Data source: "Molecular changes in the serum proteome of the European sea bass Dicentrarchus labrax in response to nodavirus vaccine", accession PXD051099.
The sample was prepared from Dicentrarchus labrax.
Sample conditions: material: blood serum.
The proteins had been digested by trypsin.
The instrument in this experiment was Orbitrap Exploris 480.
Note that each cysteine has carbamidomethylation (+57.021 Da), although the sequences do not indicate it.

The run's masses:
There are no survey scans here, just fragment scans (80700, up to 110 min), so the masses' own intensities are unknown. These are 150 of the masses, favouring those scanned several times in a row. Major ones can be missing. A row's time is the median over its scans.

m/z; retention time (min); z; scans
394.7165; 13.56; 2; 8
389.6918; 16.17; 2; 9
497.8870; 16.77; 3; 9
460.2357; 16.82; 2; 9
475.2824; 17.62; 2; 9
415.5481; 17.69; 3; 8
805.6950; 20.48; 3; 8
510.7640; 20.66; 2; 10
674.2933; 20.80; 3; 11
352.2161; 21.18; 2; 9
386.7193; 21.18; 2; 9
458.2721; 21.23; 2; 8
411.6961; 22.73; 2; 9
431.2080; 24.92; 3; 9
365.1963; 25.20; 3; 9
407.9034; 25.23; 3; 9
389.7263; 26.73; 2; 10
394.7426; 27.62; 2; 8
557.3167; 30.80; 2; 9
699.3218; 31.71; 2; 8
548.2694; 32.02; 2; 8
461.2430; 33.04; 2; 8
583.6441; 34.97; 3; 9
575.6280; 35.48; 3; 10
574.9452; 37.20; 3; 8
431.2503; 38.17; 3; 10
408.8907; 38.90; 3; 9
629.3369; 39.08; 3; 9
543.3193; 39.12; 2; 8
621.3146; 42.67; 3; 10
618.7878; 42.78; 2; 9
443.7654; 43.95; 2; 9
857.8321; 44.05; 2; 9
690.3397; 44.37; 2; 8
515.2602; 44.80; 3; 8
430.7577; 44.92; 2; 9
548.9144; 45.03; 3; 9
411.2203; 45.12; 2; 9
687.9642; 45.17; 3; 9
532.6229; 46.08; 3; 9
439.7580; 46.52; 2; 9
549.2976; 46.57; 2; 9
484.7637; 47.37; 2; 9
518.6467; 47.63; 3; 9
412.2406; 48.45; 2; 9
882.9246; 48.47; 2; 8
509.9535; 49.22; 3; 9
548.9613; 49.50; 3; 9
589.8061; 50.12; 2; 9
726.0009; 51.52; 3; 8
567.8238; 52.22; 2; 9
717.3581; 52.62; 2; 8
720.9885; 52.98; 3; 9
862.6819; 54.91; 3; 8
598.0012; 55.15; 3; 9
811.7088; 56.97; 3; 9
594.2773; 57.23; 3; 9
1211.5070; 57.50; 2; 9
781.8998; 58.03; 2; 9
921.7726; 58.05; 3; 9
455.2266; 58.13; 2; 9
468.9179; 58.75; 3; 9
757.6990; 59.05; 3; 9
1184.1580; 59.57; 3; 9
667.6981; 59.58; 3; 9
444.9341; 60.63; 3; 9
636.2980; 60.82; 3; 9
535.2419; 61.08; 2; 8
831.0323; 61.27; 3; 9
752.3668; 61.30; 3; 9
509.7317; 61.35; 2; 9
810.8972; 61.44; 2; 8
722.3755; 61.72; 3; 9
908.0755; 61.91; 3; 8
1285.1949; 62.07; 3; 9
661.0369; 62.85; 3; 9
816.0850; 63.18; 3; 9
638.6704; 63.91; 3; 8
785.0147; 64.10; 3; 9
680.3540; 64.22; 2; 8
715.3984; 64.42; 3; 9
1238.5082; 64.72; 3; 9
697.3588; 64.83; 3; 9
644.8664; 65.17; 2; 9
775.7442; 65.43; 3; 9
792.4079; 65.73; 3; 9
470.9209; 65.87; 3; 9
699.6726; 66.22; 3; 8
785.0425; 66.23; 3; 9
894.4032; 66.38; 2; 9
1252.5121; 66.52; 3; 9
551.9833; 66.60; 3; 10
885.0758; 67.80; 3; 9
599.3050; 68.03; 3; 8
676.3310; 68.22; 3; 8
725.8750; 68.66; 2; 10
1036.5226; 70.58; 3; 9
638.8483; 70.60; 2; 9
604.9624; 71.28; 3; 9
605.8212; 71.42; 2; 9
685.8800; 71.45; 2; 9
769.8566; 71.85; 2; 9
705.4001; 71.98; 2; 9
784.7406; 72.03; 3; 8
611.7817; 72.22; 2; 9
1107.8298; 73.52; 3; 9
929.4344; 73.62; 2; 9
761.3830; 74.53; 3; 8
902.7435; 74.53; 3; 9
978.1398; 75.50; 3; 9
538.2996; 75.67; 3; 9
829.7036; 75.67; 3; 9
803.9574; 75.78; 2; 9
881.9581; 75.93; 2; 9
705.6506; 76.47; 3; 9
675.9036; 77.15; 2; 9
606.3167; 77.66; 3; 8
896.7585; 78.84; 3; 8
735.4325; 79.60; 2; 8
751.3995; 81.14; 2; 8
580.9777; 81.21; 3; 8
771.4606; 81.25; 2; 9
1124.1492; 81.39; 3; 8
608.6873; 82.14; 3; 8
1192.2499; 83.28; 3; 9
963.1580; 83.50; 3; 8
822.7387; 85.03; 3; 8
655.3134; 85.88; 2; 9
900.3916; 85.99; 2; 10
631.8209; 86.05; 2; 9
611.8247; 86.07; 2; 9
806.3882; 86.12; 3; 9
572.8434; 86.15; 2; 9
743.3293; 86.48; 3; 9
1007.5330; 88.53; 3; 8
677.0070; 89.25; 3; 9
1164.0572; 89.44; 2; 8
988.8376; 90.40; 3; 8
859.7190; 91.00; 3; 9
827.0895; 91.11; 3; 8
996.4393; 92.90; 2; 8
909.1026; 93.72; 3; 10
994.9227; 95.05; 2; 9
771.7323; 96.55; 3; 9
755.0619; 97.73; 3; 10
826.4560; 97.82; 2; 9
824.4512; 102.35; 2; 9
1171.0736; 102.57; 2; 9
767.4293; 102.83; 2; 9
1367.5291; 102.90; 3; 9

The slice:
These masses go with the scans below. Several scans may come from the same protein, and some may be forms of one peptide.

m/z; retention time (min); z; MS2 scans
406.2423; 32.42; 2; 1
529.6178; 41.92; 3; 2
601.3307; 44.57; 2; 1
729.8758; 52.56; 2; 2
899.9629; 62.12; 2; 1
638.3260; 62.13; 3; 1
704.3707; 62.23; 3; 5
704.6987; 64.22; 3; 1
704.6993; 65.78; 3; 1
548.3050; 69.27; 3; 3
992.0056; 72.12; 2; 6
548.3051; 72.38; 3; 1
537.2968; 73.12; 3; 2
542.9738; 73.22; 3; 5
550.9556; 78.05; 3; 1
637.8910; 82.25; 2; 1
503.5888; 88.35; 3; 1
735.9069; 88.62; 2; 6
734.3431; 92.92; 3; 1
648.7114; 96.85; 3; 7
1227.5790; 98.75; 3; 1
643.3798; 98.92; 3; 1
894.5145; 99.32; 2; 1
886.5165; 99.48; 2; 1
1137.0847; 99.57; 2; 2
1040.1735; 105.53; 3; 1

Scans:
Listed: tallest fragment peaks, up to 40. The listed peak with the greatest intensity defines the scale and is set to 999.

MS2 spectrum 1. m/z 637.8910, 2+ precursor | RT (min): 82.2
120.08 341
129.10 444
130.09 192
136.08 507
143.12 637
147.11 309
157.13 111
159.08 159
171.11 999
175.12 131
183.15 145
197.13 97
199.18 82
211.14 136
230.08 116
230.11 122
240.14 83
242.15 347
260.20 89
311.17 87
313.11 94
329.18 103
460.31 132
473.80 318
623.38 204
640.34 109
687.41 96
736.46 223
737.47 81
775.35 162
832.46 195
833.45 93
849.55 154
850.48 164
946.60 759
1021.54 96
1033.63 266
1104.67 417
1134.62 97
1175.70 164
Marked peaks:
ion	m/z
y1 +K	147.11
y2 +I	260.20
y4 +SL	460.31
y5 +Y	623.38
y6 +L	736.46
y7 +L	849.55
y8 +P	946.60
y8²⁺	473.80
y9 +S	1033.63
y10 +A	1104.67
y11 +A	1175.70
b2 +VA	171.11
b3 +A	242.15
b4 +S	329.18
y1-H2O	129.10
y1-NH3	130.09
b4-H2O	311.17
a2	143.12
AS internal	159.08
PL-CO internal	183.15
PL internal	211.14
PLLYSL internal	687.41
immonium Y	136.08
Top candidate: VAASPLLYSLIK [99%]
From: Transferrin receptor protein 1 (A0A8C4GG21)

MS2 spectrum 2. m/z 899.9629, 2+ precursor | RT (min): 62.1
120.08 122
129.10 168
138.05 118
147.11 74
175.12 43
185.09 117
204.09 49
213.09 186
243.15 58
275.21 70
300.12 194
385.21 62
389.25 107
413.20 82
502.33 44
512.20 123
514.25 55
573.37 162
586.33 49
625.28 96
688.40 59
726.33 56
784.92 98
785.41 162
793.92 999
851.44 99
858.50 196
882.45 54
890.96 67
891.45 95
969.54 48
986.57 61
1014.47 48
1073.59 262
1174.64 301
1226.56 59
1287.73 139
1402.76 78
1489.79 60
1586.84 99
Marked peaks:
ion	m/z
y1 +K	147.11
y2 +K	275.21
y3 +N	389.25
y4 +L	502.33
y5 +A	573.37
y6 +D	688.40
y8 +GL	858.50
y9 +Q	986.57
y10 +S	1073.59
y11 +T	1174.64
y12 +L	1287.73
y13 +D	1402.76
y14 +S	1489.79
y15 +P	1586.84
y15²⁺	793.92
y16²⁺ +D	851.44
b2 +PD	213.09
b5 +PSD	512.20
b6 +L	625.28
b7 +T	726.33
b12	1226.56
y1-H2O	129.10
y9-NH3	969.54
y15-H2O²⁺	784.92
y15-NH3²⁺	785.41
a2	185.09
parent-H2O²⁺	890.96
parent-NH3²⁺	891.45
NK internal	243.15
DPS internal	300.12
PSDL internal	413.20
PSDLT internal	514.25
Top candidate: PDPSDLTSQGLDALNKK [99%]
From: Catechol-O-methyltransferase domain containing 1 (comtd1, A0A8C4GUG2)

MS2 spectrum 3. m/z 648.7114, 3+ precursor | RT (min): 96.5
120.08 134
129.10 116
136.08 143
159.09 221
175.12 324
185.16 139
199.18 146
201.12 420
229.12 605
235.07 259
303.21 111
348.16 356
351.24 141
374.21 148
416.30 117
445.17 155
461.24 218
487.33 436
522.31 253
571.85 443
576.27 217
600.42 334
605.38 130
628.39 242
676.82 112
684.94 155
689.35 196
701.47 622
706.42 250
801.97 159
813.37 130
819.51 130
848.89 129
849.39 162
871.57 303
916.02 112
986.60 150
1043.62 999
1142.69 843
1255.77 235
Marked peaks:
ion	m/z
y1 +R	175.12
y2 +K	303.21
y3 +I	416.30
y4 +A	487.33
y5 +I	600.42
y6 +T	701.47
y6²⁺	351.24
y8 +GL	871.57
y9 +D	986.60
y10 +G	1043.62
y10²⁺	522.31
y11 +V	1142.69
y11²⁺	571.85
y12 +I	1255.77
y12²⁺	628.39
y13²⁺ +L	684.94
y15²⁺ +SM[Oxidation]	801.97
y17²⁺ +DL	916.02
b2 +ID	229.12
b5 +LSM[Oxidation]	576.27
b6 +L	689.35
a2	201.12
SM[Oxidation] internal	235.07
LSM[Oxidation] internal	348.16
M[Oxidation]LI internal	374.21
LSM[Oxidation]L internal	461.24
Top candidate: IDLSM[Oxidation]LIVGDGLTIAIKR [99%]
From: Catechol-O-methyltransferase domain containing 1 (comtd1, A0A8C4GUG2)

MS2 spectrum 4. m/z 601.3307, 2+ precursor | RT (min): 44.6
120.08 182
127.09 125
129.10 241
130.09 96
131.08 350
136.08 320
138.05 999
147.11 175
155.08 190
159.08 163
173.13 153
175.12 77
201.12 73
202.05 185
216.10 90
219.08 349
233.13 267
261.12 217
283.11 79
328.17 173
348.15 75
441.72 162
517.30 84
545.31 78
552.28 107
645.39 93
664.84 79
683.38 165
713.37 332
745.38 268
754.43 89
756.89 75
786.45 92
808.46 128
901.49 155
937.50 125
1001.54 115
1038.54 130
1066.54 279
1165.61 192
Marked peaks:
ion	m/z
y1 +R	175.12
y4 +EQI	545.31
y6 +QI	786.45
y8 +SQ	1001.54
b2 +SL	201.12
a2	173.13
Top candidate: SLSQQIEQIR [90%]
From: Collagen alpha-1(I) chain (col1a1a, A0A8C4NXC0)
Probable second peptide in the scan: AM[Oxidation]ASPYVEEYKEQLK (3+, m/z 601.29): y1 147.11, b2 219.08, y4 517.30, y5 645.39, y7 937.50, y8 1066.54, y9 1165.61

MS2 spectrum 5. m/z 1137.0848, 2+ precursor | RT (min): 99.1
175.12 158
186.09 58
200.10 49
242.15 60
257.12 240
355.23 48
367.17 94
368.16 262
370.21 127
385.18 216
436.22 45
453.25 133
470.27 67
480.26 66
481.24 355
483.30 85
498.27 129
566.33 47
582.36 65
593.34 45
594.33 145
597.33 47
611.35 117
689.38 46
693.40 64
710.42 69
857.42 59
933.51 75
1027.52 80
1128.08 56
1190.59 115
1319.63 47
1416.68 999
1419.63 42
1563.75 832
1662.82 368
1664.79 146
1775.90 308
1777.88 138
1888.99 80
Marked peaks:
ion	m/z
y1 +R	175.12
y7	857.42
y9 +GL	1027.52
y10 +Y	1190.59
y11 +E	1319.63
y12 +P	1416.68
y13 +F	1563.75
y14 +V	1662.82
y15 +L	1775.90
y16 +I	1888.99
b2 +QG	186.09
b3 +A	257.12
b4 +Q	385.18
b5 +I	498.27
b6 +L	611.35
b7 +V	710.42
b4-H2O	367.17
b4-NH3	368.16
b5-H2O	480.26
b5-NH3	481.24
b6-H2O	593.34
b6-NH3	594.33
b7-NH3	693.40
a5	470.27
parent-H2O²⁺	1128.08
AQ internal	200.10
QI internal	242.15
QIL internal	355.23
GAQI internal	370.21
Top candidate: QGAQILVFPEYGLSGFYLDR [75%]

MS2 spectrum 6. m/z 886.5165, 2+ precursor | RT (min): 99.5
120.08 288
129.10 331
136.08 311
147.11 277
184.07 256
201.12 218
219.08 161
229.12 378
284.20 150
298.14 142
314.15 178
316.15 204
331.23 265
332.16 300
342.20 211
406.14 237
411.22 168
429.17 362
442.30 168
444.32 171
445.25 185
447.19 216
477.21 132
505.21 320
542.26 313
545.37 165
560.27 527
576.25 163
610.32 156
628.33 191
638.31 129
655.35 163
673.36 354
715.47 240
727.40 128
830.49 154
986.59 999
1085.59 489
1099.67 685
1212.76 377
Marked peaks:
ion	m/z
y1 +K	147.11
y3 +AI	331.23
y4 +I	444.32
y7 +GLT	715.47
y8 +D	830.49
y10 +VG	986.59
y11 +I	1099.67
y12 +L	1212.76
b2 +ID	229.12
b3 +L	342.20
b5 +SM	560.27
b6 +L	673.36
y1-H2O	129.10
b4-H2O	411.22
b5-H2O	542.26
b6-H2O	655.35
a2	201.12
SM internal	219.08
DLS-H2O internal	298.14
LSM-H2O internal	314.15
DLS internal	316.15
LSM internal	332.16
LSML internal	445.25
DLSM internal	447.19
Top candidate: IDLSMLIVGDGLTIAIK [99%]
From: Catechol-O-methyltransferase domain containing 1 (comtd1, A0A8C4GUG2)

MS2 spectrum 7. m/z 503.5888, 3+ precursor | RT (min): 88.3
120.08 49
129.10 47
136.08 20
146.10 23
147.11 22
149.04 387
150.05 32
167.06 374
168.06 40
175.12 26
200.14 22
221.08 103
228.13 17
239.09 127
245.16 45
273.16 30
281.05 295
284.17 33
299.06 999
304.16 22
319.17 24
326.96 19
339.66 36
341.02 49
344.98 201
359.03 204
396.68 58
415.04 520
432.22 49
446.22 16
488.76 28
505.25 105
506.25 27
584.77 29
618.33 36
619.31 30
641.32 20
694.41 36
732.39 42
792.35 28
Marked peaks:
ion	m/z
y1 +R	175.12
y3 +SG	319.17
y4 +W	505.25
y5 +L	618.33
y10²⁺	584.77
y11²⁺ +I	641.32
b3 +GGI	228.13
b8	792.35
a3	200.14
Top candidate: GGIIAIDNVLWSGR and a calcium ion in place of two protons (+37.947 Da), position not fixed by the fragments [40%]
From: Catechol-O-methyltransferase domain containing 1 (comtd1, A0A8C4GUG2), if the peptide is right

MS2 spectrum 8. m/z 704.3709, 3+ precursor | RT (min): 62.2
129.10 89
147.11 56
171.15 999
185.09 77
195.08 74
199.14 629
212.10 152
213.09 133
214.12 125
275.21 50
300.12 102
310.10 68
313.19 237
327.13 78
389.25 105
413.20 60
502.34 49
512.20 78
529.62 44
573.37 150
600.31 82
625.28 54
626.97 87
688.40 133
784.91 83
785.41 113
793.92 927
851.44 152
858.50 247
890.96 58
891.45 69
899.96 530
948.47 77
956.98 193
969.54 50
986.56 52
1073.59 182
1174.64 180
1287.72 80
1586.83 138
Against scan 2, this peptide measures about 312.18 Da heavier. The peaks in common include that scan's y8, y9, y10, y11, y12, y15, y15²⁺ and y16²⁺.
Marked peaks:
ion	m/z
y1 +K	147.11
y2 +K	275.21
y3 +N	389.25
y4 +L	502.34
y5 +A	573.37
y6 +D	688.40
y8 +GL	858.50
y9 +Q	986.56
y10 +S	1073.59
y11 +T	1174.64
y12 +L	1287.72
y15 +PSD	1586.83
y15²⁺	793.92
y16²⁺ +D	851.44
y17²⁺ +P	899.96
y17³⁺	600.31
y18²⁺ +N	956.98
b2 +VV	199.14
b3 +N	313.19
y1-H2O	129.10
y9-NH3	969.54
y15-H2O²⁺	784.91
y15-NH3²⁺	785.41
y17-H2O²⁺	890.96
y17-NH3²⁺	891.45
y18-NH3²⁺	948.47
a2	171.15
PS internal	185.09
NP internal	212.10
PD internal	213.09
VN internal	214.12
DPS internal	300.12
NPD internal	327.13
PSDL internal	413.20
PDPSD internal	512.20
PDPSDL internal	625.28
Top candidate: VVNPDPSDLTSQGLDALNKK [99%]
From: Catechol-O-methyltransferase domain containing 1 (comtd1, A0A8C4GUG2)

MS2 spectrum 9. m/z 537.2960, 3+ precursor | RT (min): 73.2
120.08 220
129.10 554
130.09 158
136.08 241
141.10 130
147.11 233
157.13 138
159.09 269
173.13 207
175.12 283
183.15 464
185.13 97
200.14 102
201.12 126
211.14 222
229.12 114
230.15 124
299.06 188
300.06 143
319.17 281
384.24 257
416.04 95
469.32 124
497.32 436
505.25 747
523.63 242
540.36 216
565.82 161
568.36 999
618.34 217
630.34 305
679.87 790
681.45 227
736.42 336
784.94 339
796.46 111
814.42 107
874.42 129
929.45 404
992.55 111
Marked peaks:
ion	m/z
y1 +R	175.12
y3 +SG	319.17
y4 +W	505.25
y5 +L	618.34
y7 +N[Ammonia-loss]V	814.42
y8 +D	929.45
b4	384.24
b5 +I	497.32
b6 +A	568.36
b7 +I	681.45
b8 +D	796.46
b10 +N[Ammonia-loss]V	992.55
a5	469.32
a6	540.36
IA-CO internal	157.13
IA internal	185.13
ID-CO internal	201.12
ID internal	229.12
immonium W	159.09
Top candidate: RGGIIAIDN[Ammonia-loss]VLWSGR [75%]
From: Catechol-O-methyltransferase domain containing 1 (comtd1, A0A8C4GUG2), if the peptide is right

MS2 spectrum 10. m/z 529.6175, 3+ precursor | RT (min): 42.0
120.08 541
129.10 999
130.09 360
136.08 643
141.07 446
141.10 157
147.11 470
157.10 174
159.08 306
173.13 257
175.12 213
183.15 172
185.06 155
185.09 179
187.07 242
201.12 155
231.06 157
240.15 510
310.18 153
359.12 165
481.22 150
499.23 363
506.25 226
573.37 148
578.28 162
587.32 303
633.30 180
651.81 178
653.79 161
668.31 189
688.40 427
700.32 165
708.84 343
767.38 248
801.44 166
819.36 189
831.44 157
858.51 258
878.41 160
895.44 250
Against scan 2, the neutral mass is about 212.08 Da lighter. The peaks in common include scan 2's y1, y5, y6 and y8.
Marked peaks:
ion	m/z
y1 +K	147.11
y5	573.37
y6 +D	688.40
y8 +GL	858.51
b2 +PS	185.09
y1-H2O	129.10
y1-NH3	130.09
a2	157.10
Top candidate: PSDLTSQGLDALNKK [90%]
From: Catechol-O-methyltransferase domain containing 1 (comtd1, A0A8C4GUG2)

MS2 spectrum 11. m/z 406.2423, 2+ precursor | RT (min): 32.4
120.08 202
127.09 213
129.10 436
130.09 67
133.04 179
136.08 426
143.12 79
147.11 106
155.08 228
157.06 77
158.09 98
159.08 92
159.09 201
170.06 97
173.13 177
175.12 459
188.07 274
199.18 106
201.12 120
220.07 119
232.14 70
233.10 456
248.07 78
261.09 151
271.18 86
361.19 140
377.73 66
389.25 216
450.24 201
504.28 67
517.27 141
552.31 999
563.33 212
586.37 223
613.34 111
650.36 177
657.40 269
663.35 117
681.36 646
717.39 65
Marked peaks:
ion	m/z
y1 +R	175.12
y6	586.37
y7 +A	657.40
y8²⁺ +P	377.73
b2 +GP	155.08
y1-NH3	158.09
y2-NH3	271.18
a2	127.09
Top candidate: GPAGALGIR [99%]
From: Collagen alpha-1(I) chain (col1a1a, A0A8C4NXC0)

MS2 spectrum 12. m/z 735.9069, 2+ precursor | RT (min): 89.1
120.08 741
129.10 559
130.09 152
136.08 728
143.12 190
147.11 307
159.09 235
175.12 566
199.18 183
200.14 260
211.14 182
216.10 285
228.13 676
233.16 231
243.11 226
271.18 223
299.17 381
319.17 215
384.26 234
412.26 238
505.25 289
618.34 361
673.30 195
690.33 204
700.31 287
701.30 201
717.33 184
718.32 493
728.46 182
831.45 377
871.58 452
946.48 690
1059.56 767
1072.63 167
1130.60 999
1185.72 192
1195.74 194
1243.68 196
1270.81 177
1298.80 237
Marked peaks:
ion	m/z
y1 +R	175.12
y3 +SG	319.17
y4 +W	505.25
y5 +L	618.34
y7 +NV	831.45
y8 +D	946.48
y9 +I	1059.56
y10 +A	1130.60
y11 +I	1243.68
b3 +GGI	228.13
b5 +IA	412.26
a3	200.14
a5	384.26
immonium W	159.09
Top candidate: GGIIAIDNVLWSGR [99%]
From: Catechol-O-methyltransferase domain containing 1 (comtd1, A0A8C4GUG2)

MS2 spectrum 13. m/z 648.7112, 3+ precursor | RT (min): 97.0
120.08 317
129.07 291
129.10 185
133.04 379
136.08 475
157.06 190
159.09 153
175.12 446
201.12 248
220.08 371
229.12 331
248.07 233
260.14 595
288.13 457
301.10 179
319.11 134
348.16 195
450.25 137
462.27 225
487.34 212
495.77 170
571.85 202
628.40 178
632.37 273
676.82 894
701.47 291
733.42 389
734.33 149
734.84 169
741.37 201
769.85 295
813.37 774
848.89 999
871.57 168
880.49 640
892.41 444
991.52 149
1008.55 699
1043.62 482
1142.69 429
Same precursor as scan 3. Shared peaks include scan 3's y1, y4, y6, y8, y10, y11, y11²⁺ and y12²⁺.
Marked peaks:
ion	m/z
y1 +R	175.12
y4 +AIK	487.34
y6 +TI	701.47
y8 +GL	871.57
y10 +GD	1043.62
y11 +V	1142.69
y11²⁺	571.85
y12²⁺ +I	628.40
b2 +ID	229.12
a2	201.12
LSM[Oxidation] internal	348.16
Top candidate: IDLSM[Oxidation]LIVGDGLTIAIKR [90%]
From: Catechol-O-methyltransferase domain containing 1 (comtd1, A0A8C4GUG2)

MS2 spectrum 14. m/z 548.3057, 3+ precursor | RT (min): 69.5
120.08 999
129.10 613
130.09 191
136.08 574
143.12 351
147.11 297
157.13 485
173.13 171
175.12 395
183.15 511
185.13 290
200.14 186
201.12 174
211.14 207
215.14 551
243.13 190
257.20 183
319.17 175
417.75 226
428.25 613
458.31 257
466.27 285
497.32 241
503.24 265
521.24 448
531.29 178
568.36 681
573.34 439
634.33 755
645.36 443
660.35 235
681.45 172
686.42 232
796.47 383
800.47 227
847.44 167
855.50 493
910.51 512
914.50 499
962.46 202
Marked peaks:
ion	m/z
y1 +R	175.12
y3 +SG	319.17
y4 +W[Oxidation]	521.24
y5 +L	634.33
y7 +NV	847.44
y8 +D	962.46
b5	497.32
b6 +A	568.36
b7 +I	681.45
b8 +D	796.47
b9 +N	910.51
y4-H2O	503.24
Top candidate: RGGIIAIDNVLW[Oxidation]SGR [90%]
From: Catechol-O-methyltransferase domain containing 1 (comtd1, A0A8C4GUG2)

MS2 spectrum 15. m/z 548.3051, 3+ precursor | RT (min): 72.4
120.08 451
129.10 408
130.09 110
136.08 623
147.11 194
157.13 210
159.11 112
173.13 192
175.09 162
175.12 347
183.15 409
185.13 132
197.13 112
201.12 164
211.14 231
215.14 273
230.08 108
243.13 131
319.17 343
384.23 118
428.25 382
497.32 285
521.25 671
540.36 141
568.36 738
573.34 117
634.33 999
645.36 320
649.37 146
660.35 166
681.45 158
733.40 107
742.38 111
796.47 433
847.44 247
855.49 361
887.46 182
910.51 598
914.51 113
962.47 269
Same precursor as scan 14, but 3 min later. The peaks in common include that scan's b8, b9, y1, y3, y4, y5, y7 and y8.
Marked peaks:
ion	m/z
y1 +R	175.12
y3 +SG	319.17
y4 +W[Oxidation]	521.25
y5 +L	634.33
y6 +V	733.40
y7 +N	847.44
y8 +D	962.47
b4	384.23
b5 +I	497.32
b6 +A	568.36
b7 +I	681.45
b8 +D	796.47
b9 +N	910.51
a6	540.36
IA-CO internal	157.13
IA internal	185.13
DN internal	230.08
Top candidate: RGGIIAIDNVLW[Oxidation]SGR [90%]
From: Catechol-O-methyltransferase domain containing 1 (comtd1, A0A8C4GUG2)

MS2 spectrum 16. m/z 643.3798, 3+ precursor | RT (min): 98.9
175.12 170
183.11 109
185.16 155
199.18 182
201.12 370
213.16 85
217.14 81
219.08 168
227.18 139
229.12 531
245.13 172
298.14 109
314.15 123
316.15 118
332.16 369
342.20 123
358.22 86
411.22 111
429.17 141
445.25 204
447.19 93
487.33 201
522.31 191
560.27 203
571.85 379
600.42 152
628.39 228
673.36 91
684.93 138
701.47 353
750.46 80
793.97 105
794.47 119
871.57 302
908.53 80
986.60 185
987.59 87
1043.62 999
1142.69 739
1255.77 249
Relative to scan 13, this peptide measures about 15.99 Da lighter. Shared peaks include scan 13's y1, y4, y6, y8, y10, y11, y11²⁺ and y12²⁺.
Marked peaks:
ion	m/z
y1 +R	175.12
y4 +AIK	487.33
y5 +I	600.42
y6 +T	701.47
y8 +GL	871.57
y9 +D	986.60
y10 +G	1043.62
y10²⁺	522.31
y11 +V	1142.69
y11²⁺	571.85
y12 +I	1255.77
y12²⁺	628.39
y13²⁺ +L	684.93
y14²⁺ +M	750.46
y15²⁺ +S	793.97
b2 +ID	229.12
b3 +L	342.20
b5 +SM	560.27
b6 +L	673.36
b4-H2O	411.22
a2	201.12
IV-CO internal	185.16
LI-CO internal	199.18
IV internal	213.16
ML-CO internal	217.14
SM internal	219.08
LI internal	227.18
ML internal	245.13
DLS-H2O internal	298.14
LSM-H2O internal	314.15
DLS internal	316.15
LSM internal	332.16
MLI internal	358.22
LSML internal	445.25
y15²⁺ iso1	794.47
Top candidate: IDLSMLIVGDGLTIAIKR [99%]
From: Catechol-O-methyltransferase domain containing 1 (comtd1, A0A8C4GUG2)

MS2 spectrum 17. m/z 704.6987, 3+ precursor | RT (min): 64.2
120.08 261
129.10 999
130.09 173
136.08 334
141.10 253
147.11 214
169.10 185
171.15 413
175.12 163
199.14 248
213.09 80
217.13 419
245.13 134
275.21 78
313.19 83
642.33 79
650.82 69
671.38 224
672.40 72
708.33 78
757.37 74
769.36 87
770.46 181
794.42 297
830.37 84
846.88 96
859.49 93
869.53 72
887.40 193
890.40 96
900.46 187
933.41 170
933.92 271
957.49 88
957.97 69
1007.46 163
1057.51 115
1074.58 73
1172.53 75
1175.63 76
Compared with scan 8, the neutral mass is about 0.98 Da heavier. Shared peaks include scan 8's b2, b3, y1 and y2. Moved by the same mass, divided by the ion's charge: scan 8's y8 to 859.49, y10 to 1074.58, y11 to 1175.63, y15²⁺ to 794.42, y17²⁺ to 900.46.
Marked peaks:
ion	m/z
y1 +K	147.11
y2 +K	275.21
y8	859.49
y10 +SQ	1074.58
y11 +T	1175.63
y15²⁺	794.42
y17²⁺ +PD	900.46
y18²⁺ +N	957.49
b2 +VV	199.14
b3 +N	313.19
y1-H2O	129.10
y1-NH3	130.09
a2	171.15
Top candidate: VVNPDPSDLTSQGLDALN[Deamidated]KK [80%]
From: Catechol-O-methyltransferase domain containing 1 (comtd1, A0A8C4GUG2), if the peptide is right

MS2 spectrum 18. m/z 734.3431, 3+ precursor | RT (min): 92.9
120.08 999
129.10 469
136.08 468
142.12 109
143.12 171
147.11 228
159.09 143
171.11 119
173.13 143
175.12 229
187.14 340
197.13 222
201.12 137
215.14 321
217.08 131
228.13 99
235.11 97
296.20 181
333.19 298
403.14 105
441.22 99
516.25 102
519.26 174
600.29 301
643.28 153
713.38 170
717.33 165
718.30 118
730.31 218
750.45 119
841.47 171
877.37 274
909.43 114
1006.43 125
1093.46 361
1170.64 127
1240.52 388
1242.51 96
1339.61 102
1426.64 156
Marked peaks:
ion	m/z
y1 +R	175.12
y3 +EH	441.22
y5 +SD	643.28
y6 +S	730.31
y7 +F	877.37
y8 +E	1006.43
y9 +S	1093.46
y10 +F	1240.52
y11 +V	1339.61
y12 +S	1426.64
b2 +LT	215.14
b2-H2O	197.13
b3-H2O	296.20
a2	187.14
VA-CO internal	143.12
VA internal	171.11
TV-CO internal	173.13
TV internal	201.12
FS internal	235.11
immonium F	120.08
Top candidate: LTVANFESVFSEFSSDEHR [99%]
From: Transferrin receptor protein 1 (A0A8C4GG21)

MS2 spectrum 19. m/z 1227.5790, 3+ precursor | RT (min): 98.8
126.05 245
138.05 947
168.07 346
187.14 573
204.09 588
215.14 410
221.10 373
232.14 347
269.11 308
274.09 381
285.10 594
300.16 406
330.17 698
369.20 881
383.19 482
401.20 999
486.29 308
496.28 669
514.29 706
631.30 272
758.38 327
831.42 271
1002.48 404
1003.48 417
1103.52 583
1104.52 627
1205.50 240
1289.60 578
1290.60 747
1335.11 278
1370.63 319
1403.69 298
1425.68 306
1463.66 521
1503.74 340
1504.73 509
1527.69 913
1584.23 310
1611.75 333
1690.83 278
Marked peaks:
ion	m/z
y5	758.38
y10	1425.68
y12 +AD	1611.75
y21²⁺	1335.11
y22²⁺ +A	1370.63
y24²⁺ +GE	1463.66
y26²⁺ +GA	1527.69
y27²⁺ +I	1584.23
b2 +TL	215.14
b3 +D	330.17
b4 +A	401.20
b5 +L	514.29
b4-H2O	383.19
b5-H2O	496.28
a2	187.14
a5	486.29
LDA internal	300.16
Top candidate: TLDALIGAGEAGTYDFVFIDADKFNYDRYYEK [90%]
From: Catechol-O-methyltransferase domain containing 1 (comtd1, A0A8C4GUG2)

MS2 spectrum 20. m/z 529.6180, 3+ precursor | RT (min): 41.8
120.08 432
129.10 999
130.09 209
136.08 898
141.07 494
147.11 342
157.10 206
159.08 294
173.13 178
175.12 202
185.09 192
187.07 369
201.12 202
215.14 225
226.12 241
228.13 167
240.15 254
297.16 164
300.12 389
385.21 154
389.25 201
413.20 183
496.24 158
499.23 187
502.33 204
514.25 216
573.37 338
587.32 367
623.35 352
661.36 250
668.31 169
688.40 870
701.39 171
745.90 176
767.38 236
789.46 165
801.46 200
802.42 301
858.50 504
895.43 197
Same precursor as scan 10 and at about the same time. The peaks in common include scan 10's b2, y1, y5, y6 and y8.
Marked peaks:
ion	m/z
y1 +K	147.11
y3 +NK	389.25
y4 +L	502.33
y5 +A	573.37
y6 +D	688.40
y8 +GL	858.50
b2 +PS	185.09
b3 +D	300.12
b4 +L	413.20
b5 +T	514.25
y1-H2O	129.10
y1-NH3	130.09
b5-H2O	496.24
a2	157.10
a4	385.21
Top candidate: PSDLTSQGLDALNKK [99%]
From: Catechol-O-methyltransferase domain containing 1 (comtd1, A0A8C4GUG2)

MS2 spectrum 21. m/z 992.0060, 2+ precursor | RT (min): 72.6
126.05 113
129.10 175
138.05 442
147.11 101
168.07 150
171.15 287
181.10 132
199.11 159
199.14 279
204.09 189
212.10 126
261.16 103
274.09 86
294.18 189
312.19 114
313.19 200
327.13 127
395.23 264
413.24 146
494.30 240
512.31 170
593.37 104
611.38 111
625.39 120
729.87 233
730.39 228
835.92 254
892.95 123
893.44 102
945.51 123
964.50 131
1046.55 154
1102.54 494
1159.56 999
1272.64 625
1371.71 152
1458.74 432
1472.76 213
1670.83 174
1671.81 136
Relative to scan 8, this peptide measures about 128.09 Da lighter. Recurring here: that scan's b2, b3 and y1. Shifted by that mass, divided by the ion's charge: scan 8's y3 to 261.16 (y2 here), y10 to 945.51 (y9 here), y11 to 1046.55 (y10 here), y15 to 1458.74 (y14 here), y15²⁺ to 729.87 (y14²⁺ here).
Marked peaks:
ion	m/z
y1 +K	147.11
y2 +N	261.16
y9	945.51
y10 +T	1046.55
y14	1458.74
y14²⁺	729.87
y16 +PD	1670.83
y16²⁺	835.92
b2 +VV	199.14
b3 +N	313.19
y1-H2O	129.10
a2	171.15
NPD internal	327.13
LDAL internal	413.24
Top candidate: VVNPDPSDLTSQGLDALNK [90%]
From: Catechol-O-methyltransferase domain containing 1 (comtd1, A0A8C4GUG2)

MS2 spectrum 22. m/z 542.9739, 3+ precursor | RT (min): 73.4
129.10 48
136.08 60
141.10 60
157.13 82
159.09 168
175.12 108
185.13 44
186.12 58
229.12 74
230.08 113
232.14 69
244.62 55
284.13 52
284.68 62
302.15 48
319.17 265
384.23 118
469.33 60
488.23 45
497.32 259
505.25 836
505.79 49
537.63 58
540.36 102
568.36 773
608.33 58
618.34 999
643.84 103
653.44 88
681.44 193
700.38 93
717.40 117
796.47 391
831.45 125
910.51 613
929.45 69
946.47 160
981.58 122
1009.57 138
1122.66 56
Compared with scan 15, the neutral mass is about 15.99 Da lighter. The peaks in common include scan 15's b4, b5, b6, b7, b8, b9, y1 and y3. Moved by the same mass: scan 15's y4 to 505.25, y5 to 618.34, y6 to 717.40, y7 to 831.45, y8 to 946.47.
Marked peaks:
ion	m/z
y1 +R	175.12
y2 +G	232.14
y3 +S	319.17
y4 +W	505.25
y5 +L	618.34
y6 +V	717.40
y7 +N	831.45
y8 +D	946.47
b4	384.23
b5 +I	497.32
b6 +A	568.36
b6²⁺	284.68
b7 +I	681.44
b8 +D	796.47
b9 +N	910.51
b10 +V	1009.57
b11 +L	1122.66
y3-NH3	302.15
y4-NH3	488.23
y4-NH3²⁺	244.62
y8-NH3	929.45
a5	469.33
a6	540.36
a7	653.44
a10	981.58
IA-CO internal	157.13
IA internal	185.13
ID internal	229.12
DN internal	230.08
immonium W	159.09
Top candidate: RGGIIAIDNVLWSGR [99%]
From: Catechol-O-methyltransferase domain containing 1 (comtd1, A0A8C4GUG2)

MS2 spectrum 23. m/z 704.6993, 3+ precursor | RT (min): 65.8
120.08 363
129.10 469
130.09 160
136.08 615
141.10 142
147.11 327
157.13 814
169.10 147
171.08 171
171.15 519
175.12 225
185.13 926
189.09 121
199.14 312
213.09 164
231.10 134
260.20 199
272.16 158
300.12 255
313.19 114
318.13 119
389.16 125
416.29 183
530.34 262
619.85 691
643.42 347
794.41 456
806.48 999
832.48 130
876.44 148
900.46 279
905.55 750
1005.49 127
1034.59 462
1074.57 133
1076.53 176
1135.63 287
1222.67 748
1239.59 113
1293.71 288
Marked peaks:
ion	m/z
y1 +K	147.11
y10	1074.57
y15²⁺	794.41
y17²⁺ +PD	900.46
b2 +VV	199.14
b3 +N	313.19
y1-H2O	129.10
y1-NH3	130.09
a2	171.15
Top candidate: VVNPDPSDLTSQGLDALN[Deamidated]KK [45%] or VVNPDPSDLTSQ[Deamidated]GLDALNKK [40%]
The peaks do not settle the modification site.
From: Catechol-O-methyltransferase domain containing 1 (comtd1, A0A8C4GUG2)

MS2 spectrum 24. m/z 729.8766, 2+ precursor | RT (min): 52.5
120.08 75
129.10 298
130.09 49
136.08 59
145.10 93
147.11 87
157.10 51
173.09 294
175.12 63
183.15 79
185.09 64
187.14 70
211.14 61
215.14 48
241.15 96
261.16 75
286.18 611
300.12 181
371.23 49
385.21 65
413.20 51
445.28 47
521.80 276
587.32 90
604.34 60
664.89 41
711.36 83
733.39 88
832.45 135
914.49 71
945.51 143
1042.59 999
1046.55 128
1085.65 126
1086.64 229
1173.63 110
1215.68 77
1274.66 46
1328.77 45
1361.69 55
Against scan 10, this peptide measures about 128.09 Da lighter. Shared peaks include that scan's b2 and y1. Shifted by that mass: that scan's y5 to 445.28 (y4 here).
Marked peaks:
ion	m/z
y1 +K	147.11
y2 +N	261.16
y4 +AL	445.28
y10	1046.55
y12 +DL	1274.66
y13 +S	1361.69
b2 +PS	185.09
b3 +D	300.12
b4 +L	413.20
y1-H2O	129.10
y1-NH3	130.09
a2	157.10
a4	385.21
Top candidate: PSDLTSQGLDALNK [99%]
From: Catechol-O-methyltransferase domain containing 1 (comtd1, A0A8C4GUG2)

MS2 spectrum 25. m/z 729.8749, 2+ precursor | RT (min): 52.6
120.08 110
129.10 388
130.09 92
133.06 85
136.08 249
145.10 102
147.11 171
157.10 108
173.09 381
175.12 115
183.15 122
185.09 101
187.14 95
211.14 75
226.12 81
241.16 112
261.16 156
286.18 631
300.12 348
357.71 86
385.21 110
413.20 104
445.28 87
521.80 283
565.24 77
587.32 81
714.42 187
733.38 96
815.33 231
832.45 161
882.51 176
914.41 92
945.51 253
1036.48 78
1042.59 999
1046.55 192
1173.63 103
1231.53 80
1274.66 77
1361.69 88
The same precursor as scan 24 and at about the same time. Shared peaks include scan 24's b3, b4, y1, y2, y4, y10, y12 and y13.
Marked peaks:
ion	m/z
y1 +K	147.11
y2 +N	261.16
y4 +AL	445.28
y9	945.51
y10 +T	1046.55
y12 +DL	1274.66
y13 +S	1361.69
b2 +PS	185.09
b3 +D	300.12
b4 +L	413.20
y1-H2O	129.10
y1-NH3	130.09
a2	157.10
a4	385.21
Top candidate: PSDLTSQGLDALNK [99%]
From: Catechol-O-methyltransferase domain containing 1 (comtd1, A0A8C4GUG2)

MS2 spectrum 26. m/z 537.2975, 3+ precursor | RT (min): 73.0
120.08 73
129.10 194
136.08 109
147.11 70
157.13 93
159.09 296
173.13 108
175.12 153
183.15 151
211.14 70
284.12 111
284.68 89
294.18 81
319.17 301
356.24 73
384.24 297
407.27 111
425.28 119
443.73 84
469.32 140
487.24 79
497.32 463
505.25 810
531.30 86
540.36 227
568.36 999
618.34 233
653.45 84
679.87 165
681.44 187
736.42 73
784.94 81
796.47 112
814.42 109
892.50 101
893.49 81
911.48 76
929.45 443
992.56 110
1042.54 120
Against scan 22, this peptide measures about 17.03 Da lighter. Recurring here: scan 22's b6, b6²⁺, b7, b8, y1, y3, y4 and y5. Shifted by that mass: scan 22's b10 to 992.56, y7 to 814.42, y8 to 929.45.
Marked peaks:
ion	m/z
y1 +R	175.12
y3 +SG	319.17
y4 +W	505.25
y5 +L	618.34
y7 +N[Ammonia-loss]V	814.42
y8 +D	929.45
y9 +I	1042.54
b4	384.24
b5 +I	497.32
b6 +A	568.36
b6²⁺	284.68
b7 +I	681.44
b8 +D	796.47
b10 +N[Ammonia-loss]V	992.56
y4-H2O	487.24
a4	356.24
a5	469.32
a6	540.36
a7	653.45
parent-H2O³⁺	531.30
immonium W	159.09
Top candidate: RGGIIAIDN[Ammonia-loss]VLWSGR [75%]
From: Catechol-O-methyltransferase domain containing 1 (comtd1, A0A8C4GUG2), if the peptide is right

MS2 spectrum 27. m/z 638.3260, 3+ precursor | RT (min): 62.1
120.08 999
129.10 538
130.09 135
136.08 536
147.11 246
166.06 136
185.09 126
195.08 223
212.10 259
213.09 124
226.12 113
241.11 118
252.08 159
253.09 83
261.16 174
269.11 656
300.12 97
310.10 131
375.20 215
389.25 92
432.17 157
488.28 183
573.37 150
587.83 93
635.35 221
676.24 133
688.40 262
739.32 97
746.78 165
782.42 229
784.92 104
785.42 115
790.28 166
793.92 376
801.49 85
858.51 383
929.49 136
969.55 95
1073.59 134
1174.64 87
Compared with scan 2, the neutral mass is about 114.04 Da heavier. Shared peaks include that scan's y1, y3, y5, y6, y8, y10, y11 and y15²⁺. Shifted by that mass: that scan's b6 to 739.32 (b7 here).
Marked peaks:
ion	m/z
y1 +K	147.11
y3 +NK	389.25
y5 +AL	573.37
y6 +D	688.40
y7 +L	801.49
y8 +G	858.51
y10 +SQ	1073.59
y11 +T	1174.64
y11²⁺	587.83
y15²⁺	793.92
b2 +NP	212.10
b7	739.32
y1-H2O	129.10
y1-NH3	130.09
y15-H2O²⁺	784.92
b2-NH3	195.08
b3-NH3	310.10
DPS internal	300.12
y15-H2O²⁺ iso1	785.42
Top candidate: NPDPSDLTSQGLDALNKK [99%]
From: Catechol-O-methyltransferase domain containing 1 (comtd1, A0A8C4GUG2)

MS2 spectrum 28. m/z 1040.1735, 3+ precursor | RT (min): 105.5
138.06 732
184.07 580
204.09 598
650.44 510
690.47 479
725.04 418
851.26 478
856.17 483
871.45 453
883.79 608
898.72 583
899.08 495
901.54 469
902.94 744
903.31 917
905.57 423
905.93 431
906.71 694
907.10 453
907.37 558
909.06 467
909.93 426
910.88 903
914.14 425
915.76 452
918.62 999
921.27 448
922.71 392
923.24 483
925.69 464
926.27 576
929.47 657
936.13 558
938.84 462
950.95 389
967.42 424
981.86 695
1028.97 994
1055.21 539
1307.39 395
Marked peaks: no assignments
Top candidate: not identified

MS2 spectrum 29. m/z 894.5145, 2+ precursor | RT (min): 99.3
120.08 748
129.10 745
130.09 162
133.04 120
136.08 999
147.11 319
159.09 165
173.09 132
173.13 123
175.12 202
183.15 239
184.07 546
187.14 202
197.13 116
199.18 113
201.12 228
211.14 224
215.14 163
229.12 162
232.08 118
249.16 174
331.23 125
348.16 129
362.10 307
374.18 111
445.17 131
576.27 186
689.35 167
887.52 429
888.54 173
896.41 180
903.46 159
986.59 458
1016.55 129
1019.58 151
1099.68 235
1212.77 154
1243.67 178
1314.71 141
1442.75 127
Relative to scan 6, the neutral mass is about 16.00 Da heavier. Recurring here: that scan's b2, y1, y3, y10, y11 and y12. Moved by the same mass: scan 6's b5 to 576.27, b6 to 689.35.
Marked peaks:
ion	m/z
y1 +K	147.11
y3 +AI	331.23
y9	887.52
y10 +V	986.59
y11 +I	1099.68
y12 +L	1212.77
b2 +ID	229.12
b5 +LSM[Oxidation]	576.27
b6 +L	689.35
b12	1243.67
y1-H2O	129.10
y1-NH3	130.09
a2	201.12
LSM[Oxidation] internal	348.16
Top candidate: IDLSM[Oxidation]LIVGDGLTIAIK [99%]
From: Catechol-O-methyltransferase domain containing 1 (comtd1, A0A8C4GUG2)

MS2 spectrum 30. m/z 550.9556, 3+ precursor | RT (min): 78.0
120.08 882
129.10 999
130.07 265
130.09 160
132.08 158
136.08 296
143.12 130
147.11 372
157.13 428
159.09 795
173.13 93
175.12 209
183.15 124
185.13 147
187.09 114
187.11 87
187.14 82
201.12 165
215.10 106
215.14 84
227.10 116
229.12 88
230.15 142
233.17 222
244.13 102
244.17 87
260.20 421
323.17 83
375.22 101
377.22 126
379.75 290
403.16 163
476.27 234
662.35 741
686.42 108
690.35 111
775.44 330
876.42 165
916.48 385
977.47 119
Marked peaks:
ion	m/z
y1 +K	147.11
y2 +I	260.20
y3 +D	375.22
y4 +T	476.27
y5 +W	662.35
y6 +L	775.44
b2 +TK	230.15
b3 +F	377.22
b6 +PES	690.35
b7 +W	876.42
y1-H2O	129.10
y1-NH3	130.09
y5-NH3²⁺	323.17
DI-CO internal	201.12
PE internal	227.10
DI internal	229.12
ESW internal	403.16
immonium F	120.08
immonium W	159.09
Top candidate: TKFPESWLWTDIK [75%]

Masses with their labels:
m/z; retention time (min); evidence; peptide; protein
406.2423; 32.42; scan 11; GPAGALGIR; col1a1a
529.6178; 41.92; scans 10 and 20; PSDLTSQGLDALNKK; comtd1
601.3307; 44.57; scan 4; SLSQQIEQIR; col1a1a
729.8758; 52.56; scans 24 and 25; PSDLTSQGLDALNK; comtd1
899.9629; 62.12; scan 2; PDPSDLTSQGLDALNKK; comtd1
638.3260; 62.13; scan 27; NPDPSDLTSQGLDALNKK; comtd1
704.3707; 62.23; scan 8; VVNPDPSDLTSQGLDALNKK; comtd1
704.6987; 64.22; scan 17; VVNPDPSDLTSQGLDALN[Deamidated]KK (uncertain); comtd1, if the peptide is right
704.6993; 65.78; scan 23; VVNPDPSDLTSQGLDALN[Deamidated]KK (site uncertain); comtd1
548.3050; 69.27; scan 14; RGGIIAIDNVLW[Oxidation]SGR; comtd1
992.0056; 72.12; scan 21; VVNPDPSDLTSQGLDALNK; comtd1
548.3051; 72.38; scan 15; RGGIIAIDNVLW[Oxidation]SGR; comtd1
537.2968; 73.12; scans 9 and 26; RGGIIAIDN[Ammonia-loss]VLWSGR (uncertain); comtd1, if the peptide is right
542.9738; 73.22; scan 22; RGGIIAIDNVLWSGR; comtd1
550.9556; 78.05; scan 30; TKFPESWLWTDIK (uncertain); -
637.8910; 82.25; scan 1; VAASPLLYSLIK; Transferrin receptor protein 1 (A0A8C4GG21)
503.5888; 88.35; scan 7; GGIIAIDNVLWSGR plus a calcium ion in place of two protons (+37.947 Da), site not determined (only a guess); comtd1, if the peptide is right
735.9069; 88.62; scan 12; GGIIAIDNVLWSGR; comtd1
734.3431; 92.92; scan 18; LTVANFESVFSEFSSDEHR; Transferrin receptor protein 1 (A0A8C4GG21)
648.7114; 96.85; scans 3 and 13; IDLSM[Oxidation]LIVGDGLTIAIKR; comtd1
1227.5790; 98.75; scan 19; TLDALIGAGEAGTYDFVFIDADKFNYDRYYEK; comtd1
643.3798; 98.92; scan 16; IDLSMLIVGDGLTIAIKR; comtd1
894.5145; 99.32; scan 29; IDLSM[Oxidation]LIVGDGLTIAIK; comtd1
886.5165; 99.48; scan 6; IDLSMLIVGDGLTIAIK; comtd1
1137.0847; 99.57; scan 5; QGAQILVFPEYGLSGFYLDR (uncertain); -
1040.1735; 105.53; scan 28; unassigned; -

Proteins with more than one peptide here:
- Scans 1 and 18: 2 peptides of Transferrin receptor protein 1 (A0A8C4GG21). These scans cover residues 142-160 and 495-506 of its 770 residues.
- Scans 2, 3, 6, 8, 10, 12, 13, 14, 15, 16, 19, 20, 21, 22, 23, 24, 25, 27 and 29: 11 peptides of Catechol-O-methyltransferase domain containing 1 (comtd1, A0A8C4GUG2). These scans cover residues 149-180, 187-221 and 228-245 of its 245 residues. Scans 7, 9, 17 and 26 may belong here too.
- Scans 4 and 11: 2 peptides of Collagen alpha-1(I) chain (col1a1a, A0A8C4NXC0). These scans cover residues 1069-1077 and 1220-1229 of its 1447 residues.